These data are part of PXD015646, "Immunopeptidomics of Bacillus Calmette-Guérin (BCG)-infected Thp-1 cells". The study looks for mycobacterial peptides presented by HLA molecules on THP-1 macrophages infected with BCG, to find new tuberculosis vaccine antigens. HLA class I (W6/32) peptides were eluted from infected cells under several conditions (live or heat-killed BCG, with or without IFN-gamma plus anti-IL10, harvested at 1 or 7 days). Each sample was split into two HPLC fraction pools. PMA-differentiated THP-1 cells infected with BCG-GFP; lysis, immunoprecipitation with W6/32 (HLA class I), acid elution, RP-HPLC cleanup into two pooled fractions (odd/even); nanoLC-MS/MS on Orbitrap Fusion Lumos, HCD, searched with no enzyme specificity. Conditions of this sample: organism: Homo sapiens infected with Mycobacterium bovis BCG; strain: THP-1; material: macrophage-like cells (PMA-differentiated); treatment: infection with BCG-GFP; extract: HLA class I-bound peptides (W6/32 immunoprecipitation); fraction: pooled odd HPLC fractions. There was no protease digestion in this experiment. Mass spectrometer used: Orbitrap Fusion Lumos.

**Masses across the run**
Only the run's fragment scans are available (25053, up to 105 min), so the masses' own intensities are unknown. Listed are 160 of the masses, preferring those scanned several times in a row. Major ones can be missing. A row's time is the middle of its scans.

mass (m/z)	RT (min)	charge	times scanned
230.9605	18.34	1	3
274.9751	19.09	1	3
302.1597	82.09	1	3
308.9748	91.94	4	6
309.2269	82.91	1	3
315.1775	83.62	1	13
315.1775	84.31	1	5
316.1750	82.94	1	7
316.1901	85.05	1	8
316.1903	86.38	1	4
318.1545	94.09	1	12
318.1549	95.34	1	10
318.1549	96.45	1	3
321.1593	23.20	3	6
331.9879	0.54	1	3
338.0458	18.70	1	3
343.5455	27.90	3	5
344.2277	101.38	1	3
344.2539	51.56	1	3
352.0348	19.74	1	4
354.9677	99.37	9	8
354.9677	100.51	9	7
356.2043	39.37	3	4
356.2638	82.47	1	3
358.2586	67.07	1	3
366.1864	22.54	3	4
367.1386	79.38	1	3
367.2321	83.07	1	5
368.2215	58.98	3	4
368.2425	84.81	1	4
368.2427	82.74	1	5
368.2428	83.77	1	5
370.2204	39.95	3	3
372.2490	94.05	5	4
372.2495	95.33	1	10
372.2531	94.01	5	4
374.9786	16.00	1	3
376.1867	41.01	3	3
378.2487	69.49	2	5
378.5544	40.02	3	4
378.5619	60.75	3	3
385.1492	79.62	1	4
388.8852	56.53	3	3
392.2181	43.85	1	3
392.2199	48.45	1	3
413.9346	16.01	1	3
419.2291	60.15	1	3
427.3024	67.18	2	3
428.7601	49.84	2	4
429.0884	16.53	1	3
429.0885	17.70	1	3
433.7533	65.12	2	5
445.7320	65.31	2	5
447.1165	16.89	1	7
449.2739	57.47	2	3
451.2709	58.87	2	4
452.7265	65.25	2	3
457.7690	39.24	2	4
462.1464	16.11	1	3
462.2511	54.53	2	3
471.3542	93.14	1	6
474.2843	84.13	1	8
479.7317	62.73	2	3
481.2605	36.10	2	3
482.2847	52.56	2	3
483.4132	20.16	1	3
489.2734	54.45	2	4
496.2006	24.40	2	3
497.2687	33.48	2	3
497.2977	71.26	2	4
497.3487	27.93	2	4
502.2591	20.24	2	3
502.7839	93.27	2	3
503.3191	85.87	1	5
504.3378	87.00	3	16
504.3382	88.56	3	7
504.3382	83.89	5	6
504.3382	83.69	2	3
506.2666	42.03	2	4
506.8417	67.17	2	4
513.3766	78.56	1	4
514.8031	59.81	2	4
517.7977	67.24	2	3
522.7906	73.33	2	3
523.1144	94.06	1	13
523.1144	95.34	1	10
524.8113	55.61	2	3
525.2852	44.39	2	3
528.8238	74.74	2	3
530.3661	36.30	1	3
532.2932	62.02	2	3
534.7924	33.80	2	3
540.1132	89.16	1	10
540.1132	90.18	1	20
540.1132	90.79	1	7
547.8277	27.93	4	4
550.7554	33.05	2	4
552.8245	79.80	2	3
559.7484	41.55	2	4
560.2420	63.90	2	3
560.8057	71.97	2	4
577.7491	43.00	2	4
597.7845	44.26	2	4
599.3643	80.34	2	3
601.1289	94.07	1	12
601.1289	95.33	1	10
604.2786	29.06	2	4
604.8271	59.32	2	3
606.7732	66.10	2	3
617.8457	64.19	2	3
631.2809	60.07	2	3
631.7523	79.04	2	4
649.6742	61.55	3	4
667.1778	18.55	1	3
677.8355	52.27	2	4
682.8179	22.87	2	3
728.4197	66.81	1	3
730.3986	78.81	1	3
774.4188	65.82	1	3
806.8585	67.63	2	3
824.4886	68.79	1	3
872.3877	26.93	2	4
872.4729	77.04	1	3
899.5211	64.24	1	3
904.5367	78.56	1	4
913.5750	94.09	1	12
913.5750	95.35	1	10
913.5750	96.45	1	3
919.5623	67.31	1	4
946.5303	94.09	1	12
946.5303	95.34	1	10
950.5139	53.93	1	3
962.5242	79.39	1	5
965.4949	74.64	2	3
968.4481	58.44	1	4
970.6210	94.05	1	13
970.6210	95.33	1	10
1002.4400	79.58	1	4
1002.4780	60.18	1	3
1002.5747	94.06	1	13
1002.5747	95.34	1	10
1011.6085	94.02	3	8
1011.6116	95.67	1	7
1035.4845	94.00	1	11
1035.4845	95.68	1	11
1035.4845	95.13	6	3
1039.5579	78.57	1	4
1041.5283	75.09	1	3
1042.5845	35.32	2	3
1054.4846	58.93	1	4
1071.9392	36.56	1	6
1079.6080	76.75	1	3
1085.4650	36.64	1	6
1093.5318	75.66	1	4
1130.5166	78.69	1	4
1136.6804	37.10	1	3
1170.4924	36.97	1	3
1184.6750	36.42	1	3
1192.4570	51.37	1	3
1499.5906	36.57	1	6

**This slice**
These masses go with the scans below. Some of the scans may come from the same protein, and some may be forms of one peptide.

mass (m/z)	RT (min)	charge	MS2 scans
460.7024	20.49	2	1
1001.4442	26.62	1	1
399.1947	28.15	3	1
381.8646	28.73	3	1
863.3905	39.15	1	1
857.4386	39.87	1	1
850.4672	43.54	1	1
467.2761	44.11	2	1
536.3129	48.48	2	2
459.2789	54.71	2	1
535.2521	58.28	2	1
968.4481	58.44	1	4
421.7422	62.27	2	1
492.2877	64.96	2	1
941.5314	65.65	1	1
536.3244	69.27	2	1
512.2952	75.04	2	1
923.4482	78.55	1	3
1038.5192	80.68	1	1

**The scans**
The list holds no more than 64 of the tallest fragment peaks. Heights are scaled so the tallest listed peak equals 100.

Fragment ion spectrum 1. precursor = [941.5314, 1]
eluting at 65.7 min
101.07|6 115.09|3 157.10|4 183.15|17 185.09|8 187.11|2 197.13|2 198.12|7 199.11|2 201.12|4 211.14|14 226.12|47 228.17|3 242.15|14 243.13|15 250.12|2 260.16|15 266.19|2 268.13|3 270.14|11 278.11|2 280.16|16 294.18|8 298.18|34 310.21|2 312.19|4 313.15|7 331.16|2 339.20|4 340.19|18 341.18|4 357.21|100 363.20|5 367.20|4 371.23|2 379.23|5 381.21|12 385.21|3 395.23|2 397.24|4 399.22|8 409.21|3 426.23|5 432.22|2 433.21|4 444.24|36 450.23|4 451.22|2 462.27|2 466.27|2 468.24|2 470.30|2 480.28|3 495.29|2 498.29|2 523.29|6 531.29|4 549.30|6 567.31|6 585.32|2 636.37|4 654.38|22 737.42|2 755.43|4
Likeliest peptide: VSTPISPQL
Confidence: 99%
Protein: DNA-binding protein SATB1 (SATB1, Q01826, Homo sapiens)
Matched peaks:
- y3, 357.21
- y4, 444.24
- int. PIS, 298.18
- y6, 654.38
- int. PIS-H2O, 280.16
- y2, 260.16
- y2-H2O, 242.15
- int. TPI-H2O, 294.18
- int. STPI, 399.22
- int. SPQ, 313.15
- Q immonium, 101.07
- b6-H2O, 567.31
- int. PISPQ, 523.29
- y4-H2O, 426.23
- y6-H2O, 636.37
- y3-H2O, 339.20
- y7, 755.43
- int. TPI, 312.19
- b4-H2O, 367.20
- b4, 385.21
- b5-H2O, 480.28
- y7-H2O, 737.42
- int. PISP, 395.23
- b6, 585.32
- b5, 498.29
- b2, 187.11
- a5, 470.30

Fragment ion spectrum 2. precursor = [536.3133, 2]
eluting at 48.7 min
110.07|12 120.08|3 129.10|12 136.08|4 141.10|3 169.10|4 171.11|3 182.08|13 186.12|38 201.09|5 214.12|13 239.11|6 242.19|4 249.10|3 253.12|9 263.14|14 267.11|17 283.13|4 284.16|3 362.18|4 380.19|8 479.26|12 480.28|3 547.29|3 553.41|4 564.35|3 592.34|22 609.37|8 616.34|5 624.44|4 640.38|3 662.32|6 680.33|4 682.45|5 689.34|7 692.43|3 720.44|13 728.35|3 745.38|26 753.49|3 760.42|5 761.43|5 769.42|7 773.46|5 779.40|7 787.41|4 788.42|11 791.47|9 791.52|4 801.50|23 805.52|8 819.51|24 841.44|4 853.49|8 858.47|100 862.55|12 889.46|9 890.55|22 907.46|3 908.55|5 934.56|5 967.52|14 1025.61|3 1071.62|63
Likeliest peptide: HEIVLKVAY
Confidence: 99%
Protein: Nuclear pore complex protein Nup133 (NUP133, Q8WUM0, Homo sapiens)
Matched peaks:
- p, 1071.62
- b7, 819.51
- b7-H2O, 801.50
- b5, 592.34
- b8, 890.55
- b2, 267.11
- y1, 182.08
- b6, 720.44
- b4, 479.26
- H immonium, 110.07
- a8, 862.55
- y2, 253.12
- b3, 380.19
- y7, 805.52
- a2, 239.11
- y8, 934.56
- b3-H2O, 362.18
- Y immonium, 136.08
- a7, 791.52
- a5, 564.35
- y6, 692.43
- y4, 480.28
- b2-H2O, 249.10
Another precursor seems to contribute: NVIERLQEA/2 at m/z 536.29, with b2 214.12, y5 616.34, y6 745.38, b7 853.49, y7 858.47

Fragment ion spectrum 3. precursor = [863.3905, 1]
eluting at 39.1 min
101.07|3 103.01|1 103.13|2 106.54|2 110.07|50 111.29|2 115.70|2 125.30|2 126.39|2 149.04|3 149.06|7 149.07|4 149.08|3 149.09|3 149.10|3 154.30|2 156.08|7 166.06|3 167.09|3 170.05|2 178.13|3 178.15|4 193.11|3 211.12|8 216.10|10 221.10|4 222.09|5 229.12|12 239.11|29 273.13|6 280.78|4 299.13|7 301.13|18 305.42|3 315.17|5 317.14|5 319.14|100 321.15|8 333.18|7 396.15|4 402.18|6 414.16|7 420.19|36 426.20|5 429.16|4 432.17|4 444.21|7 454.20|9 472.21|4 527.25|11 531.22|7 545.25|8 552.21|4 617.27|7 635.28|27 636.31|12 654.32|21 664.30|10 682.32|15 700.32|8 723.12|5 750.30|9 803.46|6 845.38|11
Likeliest peptide: IDSQTHY
Confidence: 90%
Matched peaks:
- y2, 319.14
- H immonium, 110.07
- y3, 420.19
- int. TH, 239.11
- y5, 635.28
- a6, 654.32
- y2-H2O, 301.13
- b6, 682.32
- b2, 229.12
- p-H2O, 845.38
- b5-H2O, 527.25
- b6-H2O, 664.30
- int. SQ, 216.10
- int. SQTH, 454.20
- y6, 750.30
- b5, 545.25
- int. TH-CO, 211.12
- y4-NH3, 531.22
- b4, 444.21
- int. SQT-H2O, 299.13
- y5-H2O, 617.27
- y3-H2O, 402.18
- b4-H2O, 426.20
- int. SQT, 317.14
- int. DSQT, 432.17
- int. TH-H2O, 221.10
- Q immonium, 101.07

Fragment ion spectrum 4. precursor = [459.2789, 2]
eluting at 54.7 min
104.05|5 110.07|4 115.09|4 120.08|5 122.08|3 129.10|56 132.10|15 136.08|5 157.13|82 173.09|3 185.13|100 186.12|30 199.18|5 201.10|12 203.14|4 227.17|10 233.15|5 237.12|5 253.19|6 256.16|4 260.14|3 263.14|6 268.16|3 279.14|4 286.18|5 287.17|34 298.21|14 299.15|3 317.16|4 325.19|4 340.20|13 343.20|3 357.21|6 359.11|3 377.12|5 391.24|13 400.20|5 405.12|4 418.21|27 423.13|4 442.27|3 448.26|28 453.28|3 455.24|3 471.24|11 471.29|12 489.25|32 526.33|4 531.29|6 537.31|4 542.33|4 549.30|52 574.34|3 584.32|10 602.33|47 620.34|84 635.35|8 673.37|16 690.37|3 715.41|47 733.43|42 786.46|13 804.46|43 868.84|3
Likeliest peptide: IAIATGKML
Confidence: 99%
Protein: Pro-cathepsin H (CTSH, P09668, Homo sapiens)
Matched peaks:
- b2, 185.13
- y6, 620.34
- a2, 157.13
- y5, 549.30
- y7-H2O, 715.41
- y6-H2O, 602.33
- y8, 804.46
- y7, 733.43
- int. TGK, 287.17
- int. GK, 186.12
- y4, 448.26
- int. TGKM, 418.21
- y1, 132.10
- b3, 298.21
- y3, 391.24
- b8, 786.46
- int. AIAT, 357.21
- y2, 263.14
- y5-H2O, 531.29
- M immonium, 104.05
- int. IAT, 286.18
- int. GKM, 317.16
- int. AIA, 256.16
- int. IAT-H2O, 268.16
- int. AT, 173.09
- int. IATG, 343.20
- int. KM, 260.14

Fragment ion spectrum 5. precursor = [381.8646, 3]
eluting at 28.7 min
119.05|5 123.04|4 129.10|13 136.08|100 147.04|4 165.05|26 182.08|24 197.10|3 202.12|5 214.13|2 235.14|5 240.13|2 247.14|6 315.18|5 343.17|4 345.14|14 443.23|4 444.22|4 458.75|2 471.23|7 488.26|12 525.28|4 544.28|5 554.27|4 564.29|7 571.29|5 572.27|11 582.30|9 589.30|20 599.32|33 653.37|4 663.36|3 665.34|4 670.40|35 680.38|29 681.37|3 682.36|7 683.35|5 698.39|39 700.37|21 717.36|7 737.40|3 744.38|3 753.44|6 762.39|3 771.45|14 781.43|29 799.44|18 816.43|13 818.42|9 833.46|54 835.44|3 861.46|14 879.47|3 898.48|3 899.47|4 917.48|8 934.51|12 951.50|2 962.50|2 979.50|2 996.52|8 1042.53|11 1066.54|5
Likeliest peptide: TGREQKVYY
Confidence: 99%
Protein: Tuftelin-interacting protein 11 (TFIP11, Q9UBB9, Homo sapiens)
Matched peaks:
- Y immonium, 136.08
- b7-H2O, 781.43
- y1, 182.08
- b6, 700.37
- b7, 799.44
- a7, 771.45
- y2, 345.14
- a8, 934.51
- y8, 1042.53
- b5, 572.27
- b6-H2O, 682.36
- int. GREQ, 471.23
- a5, 544.28
- b3, 315.18
- b5-H2O, 554.27
- int. GRE, 343.17
- b4, 444.22
- b8, 962.50

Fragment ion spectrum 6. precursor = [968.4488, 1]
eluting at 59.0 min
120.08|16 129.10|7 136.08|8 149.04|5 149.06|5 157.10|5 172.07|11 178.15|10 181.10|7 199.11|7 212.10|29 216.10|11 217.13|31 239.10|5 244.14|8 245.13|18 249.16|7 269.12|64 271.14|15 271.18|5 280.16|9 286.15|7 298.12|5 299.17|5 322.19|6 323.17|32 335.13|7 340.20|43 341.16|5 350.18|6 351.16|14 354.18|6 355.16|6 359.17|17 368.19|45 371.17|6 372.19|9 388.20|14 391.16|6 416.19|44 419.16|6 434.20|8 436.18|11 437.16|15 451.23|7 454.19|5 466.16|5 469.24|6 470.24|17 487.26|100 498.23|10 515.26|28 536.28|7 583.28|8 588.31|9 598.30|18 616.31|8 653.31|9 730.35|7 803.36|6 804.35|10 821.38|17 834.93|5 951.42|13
Likeliest peptide: FPNGVTNGY
Confidence: 99%
Protein: Carboxypeptidase M (CPM, P14384, Homo sapiens)
Matched peaks:
- a5, 487.26
- int. PNG, 269.12
- int. PNGV, 368.19
- b4, 416.19
- a2, 217.13
- b5, 515.26
- b6-H2O, 598.30
- b2, 245.13
- y8, 821.38
- b3, 359.17
- F immonium, 120.08
- int. NGV, 271.14
- y4-NH3, 437.16
- a4, 388.20
- p-NH3, 951.42
- y4-H2O, 436.18
- y8-NH3, 804.35
- b5-NH3, 498.23
- int. NGVT, 372.19
- a6, 588.31
- b6, 616.31
- int. PNGVTN, 583.28
- Y immonium, 136.08
- b7, 730.35
- y3-H2O, 335.13
- y8-H2O, 803.36
- int. PNGVT, 469.24
- y4, 454.19
- y2, 239.10

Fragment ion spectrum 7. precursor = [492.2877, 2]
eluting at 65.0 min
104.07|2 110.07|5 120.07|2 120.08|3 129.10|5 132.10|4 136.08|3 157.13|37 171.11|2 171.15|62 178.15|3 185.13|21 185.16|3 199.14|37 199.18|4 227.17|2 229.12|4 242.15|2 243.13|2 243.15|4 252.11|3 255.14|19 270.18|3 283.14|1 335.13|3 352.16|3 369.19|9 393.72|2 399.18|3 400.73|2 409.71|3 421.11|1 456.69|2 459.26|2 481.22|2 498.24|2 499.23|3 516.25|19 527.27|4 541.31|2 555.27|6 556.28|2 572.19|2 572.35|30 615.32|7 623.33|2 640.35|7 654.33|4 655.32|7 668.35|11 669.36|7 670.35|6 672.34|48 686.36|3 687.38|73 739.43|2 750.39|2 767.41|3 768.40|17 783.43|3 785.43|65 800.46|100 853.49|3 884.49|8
Likeliest peptide: VVLGVFNHV
Confidence: 99%
Protein: V-type proton ATPase 116 kDa subunit a 3 (TCIRG1, Q13488, Homo sapiens)
Matched peaks:
- y7, 785.43
- a2, 171.15
- y6, 672.34
- b2, 199.14
- y2, 255.14
- y4, 516.25
- y7-NH3, 768.40
- y3, 369.19
- y8, 884.49
- y6-NH3, 655.32
- y5, 615.32
- H immonium, 110.07
- F immonium, 120.08
- int. NH, 252.11
- y4-NH3, 499.23
- int. VLG, 270.18
- y3-NH3, 352.16
- int. FNH, 399.18
- y4-H2O, 498.24
- int. LG, 171.11

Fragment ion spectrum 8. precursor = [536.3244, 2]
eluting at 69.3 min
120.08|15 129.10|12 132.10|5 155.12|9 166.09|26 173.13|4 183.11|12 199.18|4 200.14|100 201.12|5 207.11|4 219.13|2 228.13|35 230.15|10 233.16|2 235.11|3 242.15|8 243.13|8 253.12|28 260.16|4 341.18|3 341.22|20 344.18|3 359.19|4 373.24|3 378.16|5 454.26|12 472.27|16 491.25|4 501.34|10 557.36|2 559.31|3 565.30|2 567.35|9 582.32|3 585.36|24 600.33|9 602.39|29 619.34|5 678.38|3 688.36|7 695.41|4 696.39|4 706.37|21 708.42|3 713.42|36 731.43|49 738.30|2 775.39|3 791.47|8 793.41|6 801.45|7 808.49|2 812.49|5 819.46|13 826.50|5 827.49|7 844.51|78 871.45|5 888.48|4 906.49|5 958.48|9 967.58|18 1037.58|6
Likeliest peptide: NLLETKLQL
Confidence: 99%
Protein: Protein PAT1 homolog 1 (PATL1, Q86TB9, Homo sapiens)
Matched peaks:
- a2, 200.14
- y7, 844.51
- y6, 731.43
- y6-H2O, 713.42
- b2, 228.13
- y5, 602.39
- y5-NH3, 585.36
- b3, 341.22
- int. LETK, 472.27
- int. TK, 230.15
- y4, 501.34
- y2-NH3, 243.13
- y2-H2O, 242.15
- y7-NH3, 827.49
- y1, 132.10
- y7-H2O, 826.50
- b7, 812.49
- int. ETK, 359.19
- y2, 260.16
- int. LET, 344.18
- int. ETK-H2O, 341.18
- y3, 373.24
Another precursor seems to contribute: LSKTEFLSF/2 at m/z 536.29, with y1 166.09, b2 201.12, y2 253.12, b5 559.31, b6 706.37, b7 819.46, y7 871.45, b8 906.49, y8 958.48

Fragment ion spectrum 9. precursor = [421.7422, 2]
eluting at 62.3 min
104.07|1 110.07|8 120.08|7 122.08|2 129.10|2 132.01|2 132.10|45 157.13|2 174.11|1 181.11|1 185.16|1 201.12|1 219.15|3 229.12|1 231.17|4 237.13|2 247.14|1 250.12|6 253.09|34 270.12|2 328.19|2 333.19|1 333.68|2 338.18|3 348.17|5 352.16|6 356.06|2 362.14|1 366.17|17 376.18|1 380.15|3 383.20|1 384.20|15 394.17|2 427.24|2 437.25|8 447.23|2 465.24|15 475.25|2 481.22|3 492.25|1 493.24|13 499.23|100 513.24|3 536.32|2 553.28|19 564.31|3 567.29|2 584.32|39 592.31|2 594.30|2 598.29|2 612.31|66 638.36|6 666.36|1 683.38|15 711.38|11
Likeliest peptide: no reliable match

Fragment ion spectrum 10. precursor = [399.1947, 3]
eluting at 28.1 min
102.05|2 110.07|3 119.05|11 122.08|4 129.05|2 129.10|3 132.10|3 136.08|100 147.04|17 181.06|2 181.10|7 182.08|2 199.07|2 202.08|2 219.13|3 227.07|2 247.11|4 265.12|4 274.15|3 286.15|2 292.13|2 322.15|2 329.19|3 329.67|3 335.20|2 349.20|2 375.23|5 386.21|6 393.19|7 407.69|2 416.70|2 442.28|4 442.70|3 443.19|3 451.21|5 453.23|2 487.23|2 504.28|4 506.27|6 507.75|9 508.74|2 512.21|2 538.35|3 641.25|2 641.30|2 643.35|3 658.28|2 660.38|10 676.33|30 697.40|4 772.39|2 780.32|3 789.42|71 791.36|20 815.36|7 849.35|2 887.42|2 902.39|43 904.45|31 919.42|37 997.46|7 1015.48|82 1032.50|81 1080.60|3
Likeliest peptide: YQDERERSL
Confidence: 99%
Protein: DNA-binding protein SATB1 (SATB1, Q01826, Homo sapiens)
Matched peaks:
- Y immonium, 136.08
- y8-NH3, 1015.48
- y8, 1032.50
- y6, 789.42
- y7, 904.45
- y5, 660.38
- y8-H2O²⁺, 507.75
- p-H2O³⁺, 393.19
- y6-H2O²⁺, 386.21
- y3, 375.23
- y4, 504.28
- y2, 219.13
- y5-NH3, 643.35
- y1, 132.10
- y6-NH3, 772.39
- y7-NH3, 887.42
- E immonium, 102.05
- b2, 292.13
- int. ER, 286.15

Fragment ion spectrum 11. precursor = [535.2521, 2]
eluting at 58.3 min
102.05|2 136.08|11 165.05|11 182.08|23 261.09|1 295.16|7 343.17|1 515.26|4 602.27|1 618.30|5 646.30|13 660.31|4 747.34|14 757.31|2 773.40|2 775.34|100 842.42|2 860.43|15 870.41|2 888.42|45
Likeliest peptide: DARATMELY
Confidence: 99%
Protein: Interferon-stimulated gene 20 kDa protein (ISG20, Q96AZ6, Homo sapiens)
Matched peaks:
- b7, 775.34
- b8, 888.42
- y1, 182.08
- a8, 860.43
- a7, 747.34
- b6, 646.30
- Y immonium, 136.08
- y2, 295.16
- a6, 618.30
- b5, 515.26
- b8-H2O, 870.41
- E immonium, 102.05
- int. ME, 261.09
- b3, 343.17

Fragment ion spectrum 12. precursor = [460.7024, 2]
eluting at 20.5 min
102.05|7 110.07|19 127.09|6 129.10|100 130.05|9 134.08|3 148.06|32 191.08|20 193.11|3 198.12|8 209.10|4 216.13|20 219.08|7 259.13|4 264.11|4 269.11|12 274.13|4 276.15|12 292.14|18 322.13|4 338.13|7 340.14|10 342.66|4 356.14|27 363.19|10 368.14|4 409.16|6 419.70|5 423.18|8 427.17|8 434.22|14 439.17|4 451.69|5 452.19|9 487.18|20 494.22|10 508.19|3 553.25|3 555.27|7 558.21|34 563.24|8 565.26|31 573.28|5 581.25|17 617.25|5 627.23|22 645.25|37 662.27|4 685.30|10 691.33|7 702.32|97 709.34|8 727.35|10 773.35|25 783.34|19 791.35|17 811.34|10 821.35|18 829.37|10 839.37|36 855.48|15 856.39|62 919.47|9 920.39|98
Likeliest peptide: M[Oxidation]AHMASKE
Confidence: 99%
Protein: Glyceraldehyde-3-phosphate dehydrogenase (GAPDH, P04406, Homo sapiens)
Matched peaks:
- p, 920.39
- y6, 702.32
- b6, 645.25
- b5, 558.21
- y1, 148.06
- y5, 565.26
- b3, 356.14
- b6-H2O, 627.23
- int. SK, 216.13
- a2, 191.08
- b4, 487.18
- H immonium, 110.07
- b3-CH4SO, 292.14
- b6-CH4SO, 581.25
- y4, 434.22
- int. HM, 269.11
- y2, 276.15
- b5-CH4SO, 494.22
- y6-NH3, 685.30
- y3, 363.19
- int. AHM, 340.14
- y1-H2O, 130.05
- p-NH3²⁺, 452.19
- b7-CH4SO, 709.34
- int. SK-H2O, 198.12
- b4-CH4SO, 423.18
- int. HMAS, 427.17
- b3-H2O, 338.13
- b2, 219.08
- E immonium, 102.05
- a6, 617.25
- p-H2O²⁺, 451.69
- y6-H2O²⁺, 342.66
- y4-NH3²⁺, 209.10
- y5-H2O²⁺, 274.13
- y2-NH3, 259.13

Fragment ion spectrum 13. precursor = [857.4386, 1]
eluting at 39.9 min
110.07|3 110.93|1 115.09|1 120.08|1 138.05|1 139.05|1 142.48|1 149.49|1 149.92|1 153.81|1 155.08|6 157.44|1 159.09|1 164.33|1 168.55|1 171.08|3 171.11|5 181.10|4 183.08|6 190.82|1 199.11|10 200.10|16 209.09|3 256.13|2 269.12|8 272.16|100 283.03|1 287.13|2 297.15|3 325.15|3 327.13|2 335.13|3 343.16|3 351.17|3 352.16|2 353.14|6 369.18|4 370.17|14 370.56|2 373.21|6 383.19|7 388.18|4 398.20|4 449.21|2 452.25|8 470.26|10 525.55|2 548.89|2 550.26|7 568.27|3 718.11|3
Likeliest peptide: AQSTPTPGV
Confidence: 99%
Protein: Protein PRRC2A (PRRC2A, P48634, Homo sapiens)
Matched peaks:
- y3, 272.16
- b2, 200.10
- b4-H2O, 370.17
- y5, 470.26
- int. TP, 199.11
- y5-H2O, 452.25
- y4, 373.21
- int. PG, 155.08
- int. TP-CO, 171.11
- b4, 388.18
- int. TP-H2O, 181.10
- b6-H2O, 568.27
- b3, 287.13
- int. TPG, 256.13

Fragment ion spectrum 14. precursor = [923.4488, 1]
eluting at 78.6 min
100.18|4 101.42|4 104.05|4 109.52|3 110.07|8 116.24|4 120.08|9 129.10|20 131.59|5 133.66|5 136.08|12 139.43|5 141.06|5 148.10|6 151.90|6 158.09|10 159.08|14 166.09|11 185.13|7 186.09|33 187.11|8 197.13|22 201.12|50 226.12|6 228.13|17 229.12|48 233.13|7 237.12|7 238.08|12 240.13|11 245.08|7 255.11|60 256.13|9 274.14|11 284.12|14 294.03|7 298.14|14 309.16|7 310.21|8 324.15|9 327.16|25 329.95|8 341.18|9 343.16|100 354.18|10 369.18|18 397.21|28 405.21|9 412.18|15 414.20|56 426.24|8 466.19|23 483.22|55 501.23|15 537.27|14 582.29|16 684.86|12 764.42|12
Likeliest peptide: DLNASVSAF
Confidence: 99%
Protein: V-type proton ATPase 116 kDa subunit a 3 (TCIRG1, Q13488, Homo sapiens)
Matched peaks:
- b3, 343.16
- b4, 414.20
- b5-H2O, 483.22
- a2, 201.12
- b2, 229.12
- int. NA, 186.09
- int. LN, 228.13
- b6-H2O, 582.29
- b5, 501.23
- int. AS, 159.08
- y1, 166.09
- int. SVS, 274.14
- int. NA-CO, 158.09
- int. SVS-H2O, 256.13
- F immonium, 120.08
- y3, 324.15
- y4-H2O, 405.21
- int. SV, 187.11
- y2, 237.12
- int. AS-H2O, 141.06

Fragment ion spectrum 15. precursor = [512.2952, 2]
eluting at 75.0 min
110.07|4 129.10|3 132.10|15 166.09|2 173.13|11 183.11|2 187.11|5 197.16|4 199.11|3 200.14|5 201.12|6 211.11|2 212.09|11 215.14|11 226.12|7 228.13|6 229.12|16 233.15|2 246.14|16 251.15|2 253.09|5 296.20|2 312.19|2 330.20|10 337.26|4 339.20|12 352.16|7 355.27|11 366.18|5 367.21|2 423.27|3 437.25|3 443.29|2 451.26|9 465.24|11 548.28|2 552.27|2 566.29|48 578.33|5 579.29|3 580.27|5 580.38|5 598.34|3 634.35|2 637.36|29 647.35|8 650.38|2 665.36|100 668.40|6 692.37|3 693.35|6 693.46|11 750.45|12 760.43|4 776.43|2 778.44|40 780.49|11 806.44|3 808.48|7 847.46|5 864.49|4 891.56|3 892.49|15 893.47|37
Likeliest peptide: SLIHDVINL
Confidence: 99%
Protein: Protein furry homolog (FRY, Q5TBA9, Homo sapiens)
Matched peaks:
- b6, 665.36
- b5, 566.29
- b7, 778.44
- a6, 637.36
- y2, 246.14
- y2-NH3, 229.12
- y1, 132.10
- b8, 892.49
- a7, 750.45
- int. IHDV, 465.24
- a2, 173.13
- b4, 451.26
- b6-H2O, 647.35
- int. HDV, 352.16
- y2-H2O, 228.13
- y6-NH3, 693.35
- b2, 201.12
- int. HD, 253.09
- int. IHD, 366.18
- b7-H2O, 760.43
- H immonium, 110.07
- a8, 864.49
- y7-NH3, 806.44
- a4, 423.27
- y6-H2O, 692.37
- b5-H2O, 548.28
- int. IH, 251.15
- b3-H2O, 296.20
- b2-H2O, 183.11
Another precursor seems to contribute: KLIPQLPTL/2 at m/z 511.83, with y2 233.15, y3 330.20, b3 355.27, y4 443.29, b5 580.38, y6 668.40, b6 693.46, b8 891.56

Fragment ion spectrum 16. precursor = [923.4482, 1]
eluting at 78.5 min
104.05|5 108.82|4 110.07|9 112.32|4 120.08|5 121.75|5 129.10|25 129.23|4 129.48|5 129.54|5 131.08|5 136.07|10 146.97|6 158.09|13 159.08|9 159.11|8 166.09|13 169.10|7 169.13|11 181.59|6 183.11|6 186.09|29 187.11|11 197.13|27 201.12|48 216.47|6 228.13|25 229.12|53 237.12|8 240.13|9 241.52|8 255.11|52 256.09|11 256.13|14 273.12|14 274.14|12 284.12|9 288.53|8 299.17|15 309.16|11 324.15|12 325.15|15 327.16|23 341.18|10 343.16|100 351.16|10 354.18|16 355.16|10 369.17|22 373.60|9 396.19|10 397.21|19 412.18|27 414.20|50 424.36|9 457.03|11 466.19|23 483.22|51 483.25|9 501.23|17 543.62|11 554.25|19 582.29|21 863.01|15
The same precursor as scan 14 and at about the same time. Shared peaks include that scan's b2, b3, b4, b5, y1, y2 and y3.
Likeliest peptide: DLNASVSAF
Confidence: 99%
Protein: V-type proton ATPase 116 kDa subunit a 3 (TCIRG1, Q13488, Homo sapiens)
Matched peaks:
- b3, 343.16
- b2, 229.12
- int. NAS-H2O, 255.11
- b5-H2O, 483.22
- b4, 414.20
- a2, 201.12
- b6-H2O, 582.29
- b5, 501.23
- int. LNA, 299.17
- int. NAS, 273.12
- int. SVS-H2O, 256.13
- y1, 166.09
- int. SVS, 274.14
- y3, 324.15
- b4-H2O, 396.19
- y2, 237.12
- F immonium, 120.08

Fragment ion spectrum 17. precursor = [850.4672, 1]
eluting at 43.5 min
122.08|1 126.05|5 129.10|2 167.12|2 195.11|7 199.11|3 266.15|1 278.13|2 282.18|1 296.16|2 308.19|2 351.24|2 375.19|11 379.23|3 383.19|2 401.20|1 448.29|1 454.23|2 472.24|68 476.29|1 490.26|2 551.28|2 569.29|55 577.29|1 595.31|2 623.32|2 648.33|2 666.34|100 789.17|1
Likeliest peptide: LAPPPPTSA
Confidence: 99%
Protein: WAS/WASL-interacting protein family member 2 (WIPF2, Q8TF74, Homo sapiens)
Matched peaks:
- y7, 666.34
- y5, 472.24
- y6, 569.29
- y4, 375.19
- int. PP, 195.11
- b4, 379.23
- int. PT, 199.11
- int. PP-CO, 167.12
- y7-H2O, 648.33
- y5-H2O, 454.23
- int. PPPPT, 490.26
- int. PPT, 296.16
- y6-H2O, 551.28
- a4, 351.24
- y3, 278.13
- int. PPTS, 383.19
- int. PPPPTS, 577.29
- a5, 448.29
- b5, 476.29
- b3, 282.18
- int. APP, 266.15

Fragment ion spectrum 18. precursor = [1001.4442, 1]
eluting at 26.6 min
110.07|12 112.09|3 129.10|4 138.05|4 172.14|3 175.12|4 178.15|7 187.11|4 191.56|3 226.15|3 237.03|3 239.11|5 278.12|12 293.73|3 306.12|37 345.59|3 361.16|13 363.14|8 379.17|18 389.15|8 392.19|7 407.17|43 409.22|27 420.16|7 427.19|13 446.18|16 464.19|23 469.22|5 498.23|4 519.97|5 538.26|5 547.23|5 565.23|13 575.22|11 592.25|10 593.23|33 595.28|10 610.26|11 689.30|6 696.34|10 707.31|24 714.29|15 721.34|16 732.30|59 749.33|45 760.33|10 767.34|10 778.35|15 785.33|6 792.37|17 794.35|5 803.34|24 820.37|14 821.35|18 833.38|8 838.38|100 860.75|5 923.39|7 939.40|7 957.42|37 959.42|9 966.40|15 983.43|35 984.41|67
Likeliest peptide: [Gln->pyro-Glu]-QGHTGERAY
Confidence: 99%
Protein: Zinc finger protein 417 (ZNF417, Q8TAU3, Homo sapiens) (or a close relative)
Matched peaks:
- p-NH3, 984.41
- b7-NH3, 732.30
- b7, 749.33
- b4, 407.17
- b3, 306.12
- p-H2O, 983.43
- b6, 593.23
- y3, 409.22
- b8-NH3, 803.34
- b5, 464.19
- a4, 379.17
- a8, 792.37
- b5-H2O, 446.18
- a7, 721.34
- b8, 820.37
- a6, 565.23
- a3, 278.12
- H immonium, 110.07
- b6-H2O, 575.22
- y5, 595.28
- y7, 833.38
- b4-H2O, 389.15
- int. HT, 239.11
- y4, 538.26
- R-NH3 immonium, 112.09

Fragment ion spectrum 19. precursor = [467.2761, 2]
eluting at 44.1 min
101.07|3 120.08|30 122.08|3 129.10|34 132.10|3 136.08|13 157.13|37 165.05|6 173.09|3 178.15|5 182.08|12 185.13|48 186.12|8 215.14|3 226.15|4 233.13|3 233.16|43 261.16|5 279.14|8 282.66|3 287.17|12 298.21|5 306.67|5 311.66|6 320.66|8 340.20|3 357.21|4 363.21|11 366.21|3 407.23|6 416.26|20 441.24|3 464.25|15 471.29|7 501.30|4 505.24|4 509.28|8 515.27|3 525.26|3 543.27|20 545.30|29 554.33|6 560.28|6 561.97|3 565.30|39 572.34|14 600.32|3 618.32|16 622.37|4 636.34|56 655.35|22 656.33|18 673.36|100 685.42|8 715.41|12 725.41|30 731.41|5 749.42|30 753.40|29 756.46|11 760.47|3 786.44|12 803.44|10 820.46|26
Against scan 4, the neutral mass is about 15.99 Da heavier. Shared peaks include that scan's b2, b3 and y1. Moved by the same mass: that scan's y2 to 279.14, y3 to 407.23, y4 to 464.25, y5 to 565.30, y6 to 636.34.
Likeliest peptide: IAIATGKM[Oxidation]L
Confidence: 99%
Protein: Pro-cathepsin H (CTSH, P09668, Homo sapiens)
Matched peaks:
- y6, 636.34
- b2, 185.13
- y5, 565.30
- a2, 157.13
- y7, 749.42
- y8, 820.46
- y6-H2O, 618.32
- y4, 464.25
- y6-CH4SO, 572.34
- int. TGK, 287.17
- y8-CH4SO, 756.46
- y7-CH4SO, 685.42
- y2, 279.14
- y3, 407.23
- b3, 298.21
- y7-H2O, 731.41
- y5-CH4SO, 501.30
- int. AIAT, 357.21
- y2-CH4SO, 215.14
- y7-H2O²⁺, 366.21
- y1, 132.10

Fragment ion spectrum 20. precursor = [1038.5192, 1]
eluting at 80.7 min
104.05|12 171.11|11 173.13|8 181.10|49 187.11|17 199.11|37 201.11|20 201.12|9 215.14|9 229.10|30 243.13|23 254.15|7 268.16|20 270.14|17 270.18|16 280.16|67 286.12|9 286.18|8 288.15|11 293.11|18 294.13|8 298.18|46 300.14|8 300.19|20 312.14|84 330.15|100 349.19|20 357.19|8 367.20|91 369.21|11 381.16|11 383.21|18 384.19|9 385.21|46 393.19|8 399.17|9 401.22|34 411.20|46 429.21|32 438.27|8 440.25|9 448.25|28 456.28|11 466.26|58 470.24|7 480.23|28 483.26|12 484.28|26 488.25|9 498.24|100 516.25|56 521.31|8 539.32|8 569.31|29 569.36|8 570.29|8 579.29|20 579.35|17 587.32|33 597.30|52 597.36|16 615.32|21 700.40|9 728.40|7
Likeliest peptide: MPTVSVLEY
Confidence: 99%
Protein: Protein PAT1 homolog 1 (PATL1, Q86TB9, Homo sapiens)
Matched peaks:
- b3, 330.15
- b5-H2O, 498.24
- int. PTV-H2O, 280.16
- b5, 516.25
- b6-H2O, 597.30
- int. PTVS, 385.21
- b4-H2O, 411.20
- int. PTV, 298.18
- a4, 401.22
- a6, 587.32
- b4, 429.21
- b2, 229.10
- int. PTVSV, 484.28
- b6, 615.32
- int. VSV-H2O, 268.16
- int. SVL, 300.19
- a2, 201.11
- y2-H2O, 293.11
- int. TVS-H2O, 270.14
- int. PTVSVL, 597.36
- M immonium, 104.05
- int. TVS, 288.15
- a5, 488.25
- a7, 700.40
- int. VSV, 286.18
- b7, 728.40

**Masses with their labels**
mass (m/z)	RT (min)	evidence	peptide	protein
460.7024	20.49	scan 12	M[Oxidation]AHMASKE	GAPDH
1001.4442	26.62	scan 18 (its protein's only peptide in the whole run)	[Gln->pyro-Glu]-QGHTGERAY	ZNF417 (or a close relative) (rests on one peptide)
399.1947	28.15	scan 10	YQDERERSL	SATB1
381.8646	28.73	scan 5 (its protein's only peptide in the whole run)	TGREQKVYY	TFIP11 (rests on one peptide)
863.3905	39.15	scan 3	IDSQTHY	-
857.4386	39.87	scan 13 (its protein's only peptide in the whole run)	AQSTPTPGV	PRRC2A (rests on one peptide)
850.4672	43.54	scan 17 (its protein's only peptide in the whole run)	LAPPPPTSA	WIPF2 (rests on one peptide)
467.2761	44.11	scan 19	IAIATGKM[Oxidation]L	CTSH
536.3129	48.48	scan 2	HEIVLKVAY	NUP133
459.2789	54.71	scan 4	IAIATGKML	CTSH
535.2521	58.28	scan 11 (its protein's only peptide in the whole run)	DARATMELY	ISG20 (rests on one peptide)
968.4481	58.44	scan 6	FPNGVTNGY	CPM
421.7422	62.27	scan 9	unlabelled	-
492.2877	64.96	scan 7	VVLGVFNHV	TCIRG1
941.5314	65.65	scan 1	VSTPISPQL	SATB1
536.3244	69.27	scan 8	NLLETKLQL	PATL1
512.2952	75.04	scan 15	SLIHDVINL	FRY
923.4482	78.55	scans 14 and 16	DLNASVSAF	TCIRG1
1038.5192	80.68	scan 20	MPTVSVLEY	PATL1

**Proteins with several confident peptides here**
- Scans 1 and 10: 2 peptides of DNA-binding protein SATB1 (SATB1, Q01826, Homo sapiens). These scans cover residues 308-316 and 444-452 of its 763 residues.
- Scans 7, 14 and 16: 2 peptides of V-type proton ATPase 116 kDa subunit a 3 (TCIRG1, Q13488, Homo sapiens). These scans cover residues 39-47 and 550-558 of its 830 residues.
- Scans 8 and 20: 2 peptides of Protein PAT1 homolog 1 (PATL1, Q86TB9, Homo sapiens). These scans cover residues 144-152 and 757-765 of its 770 residues.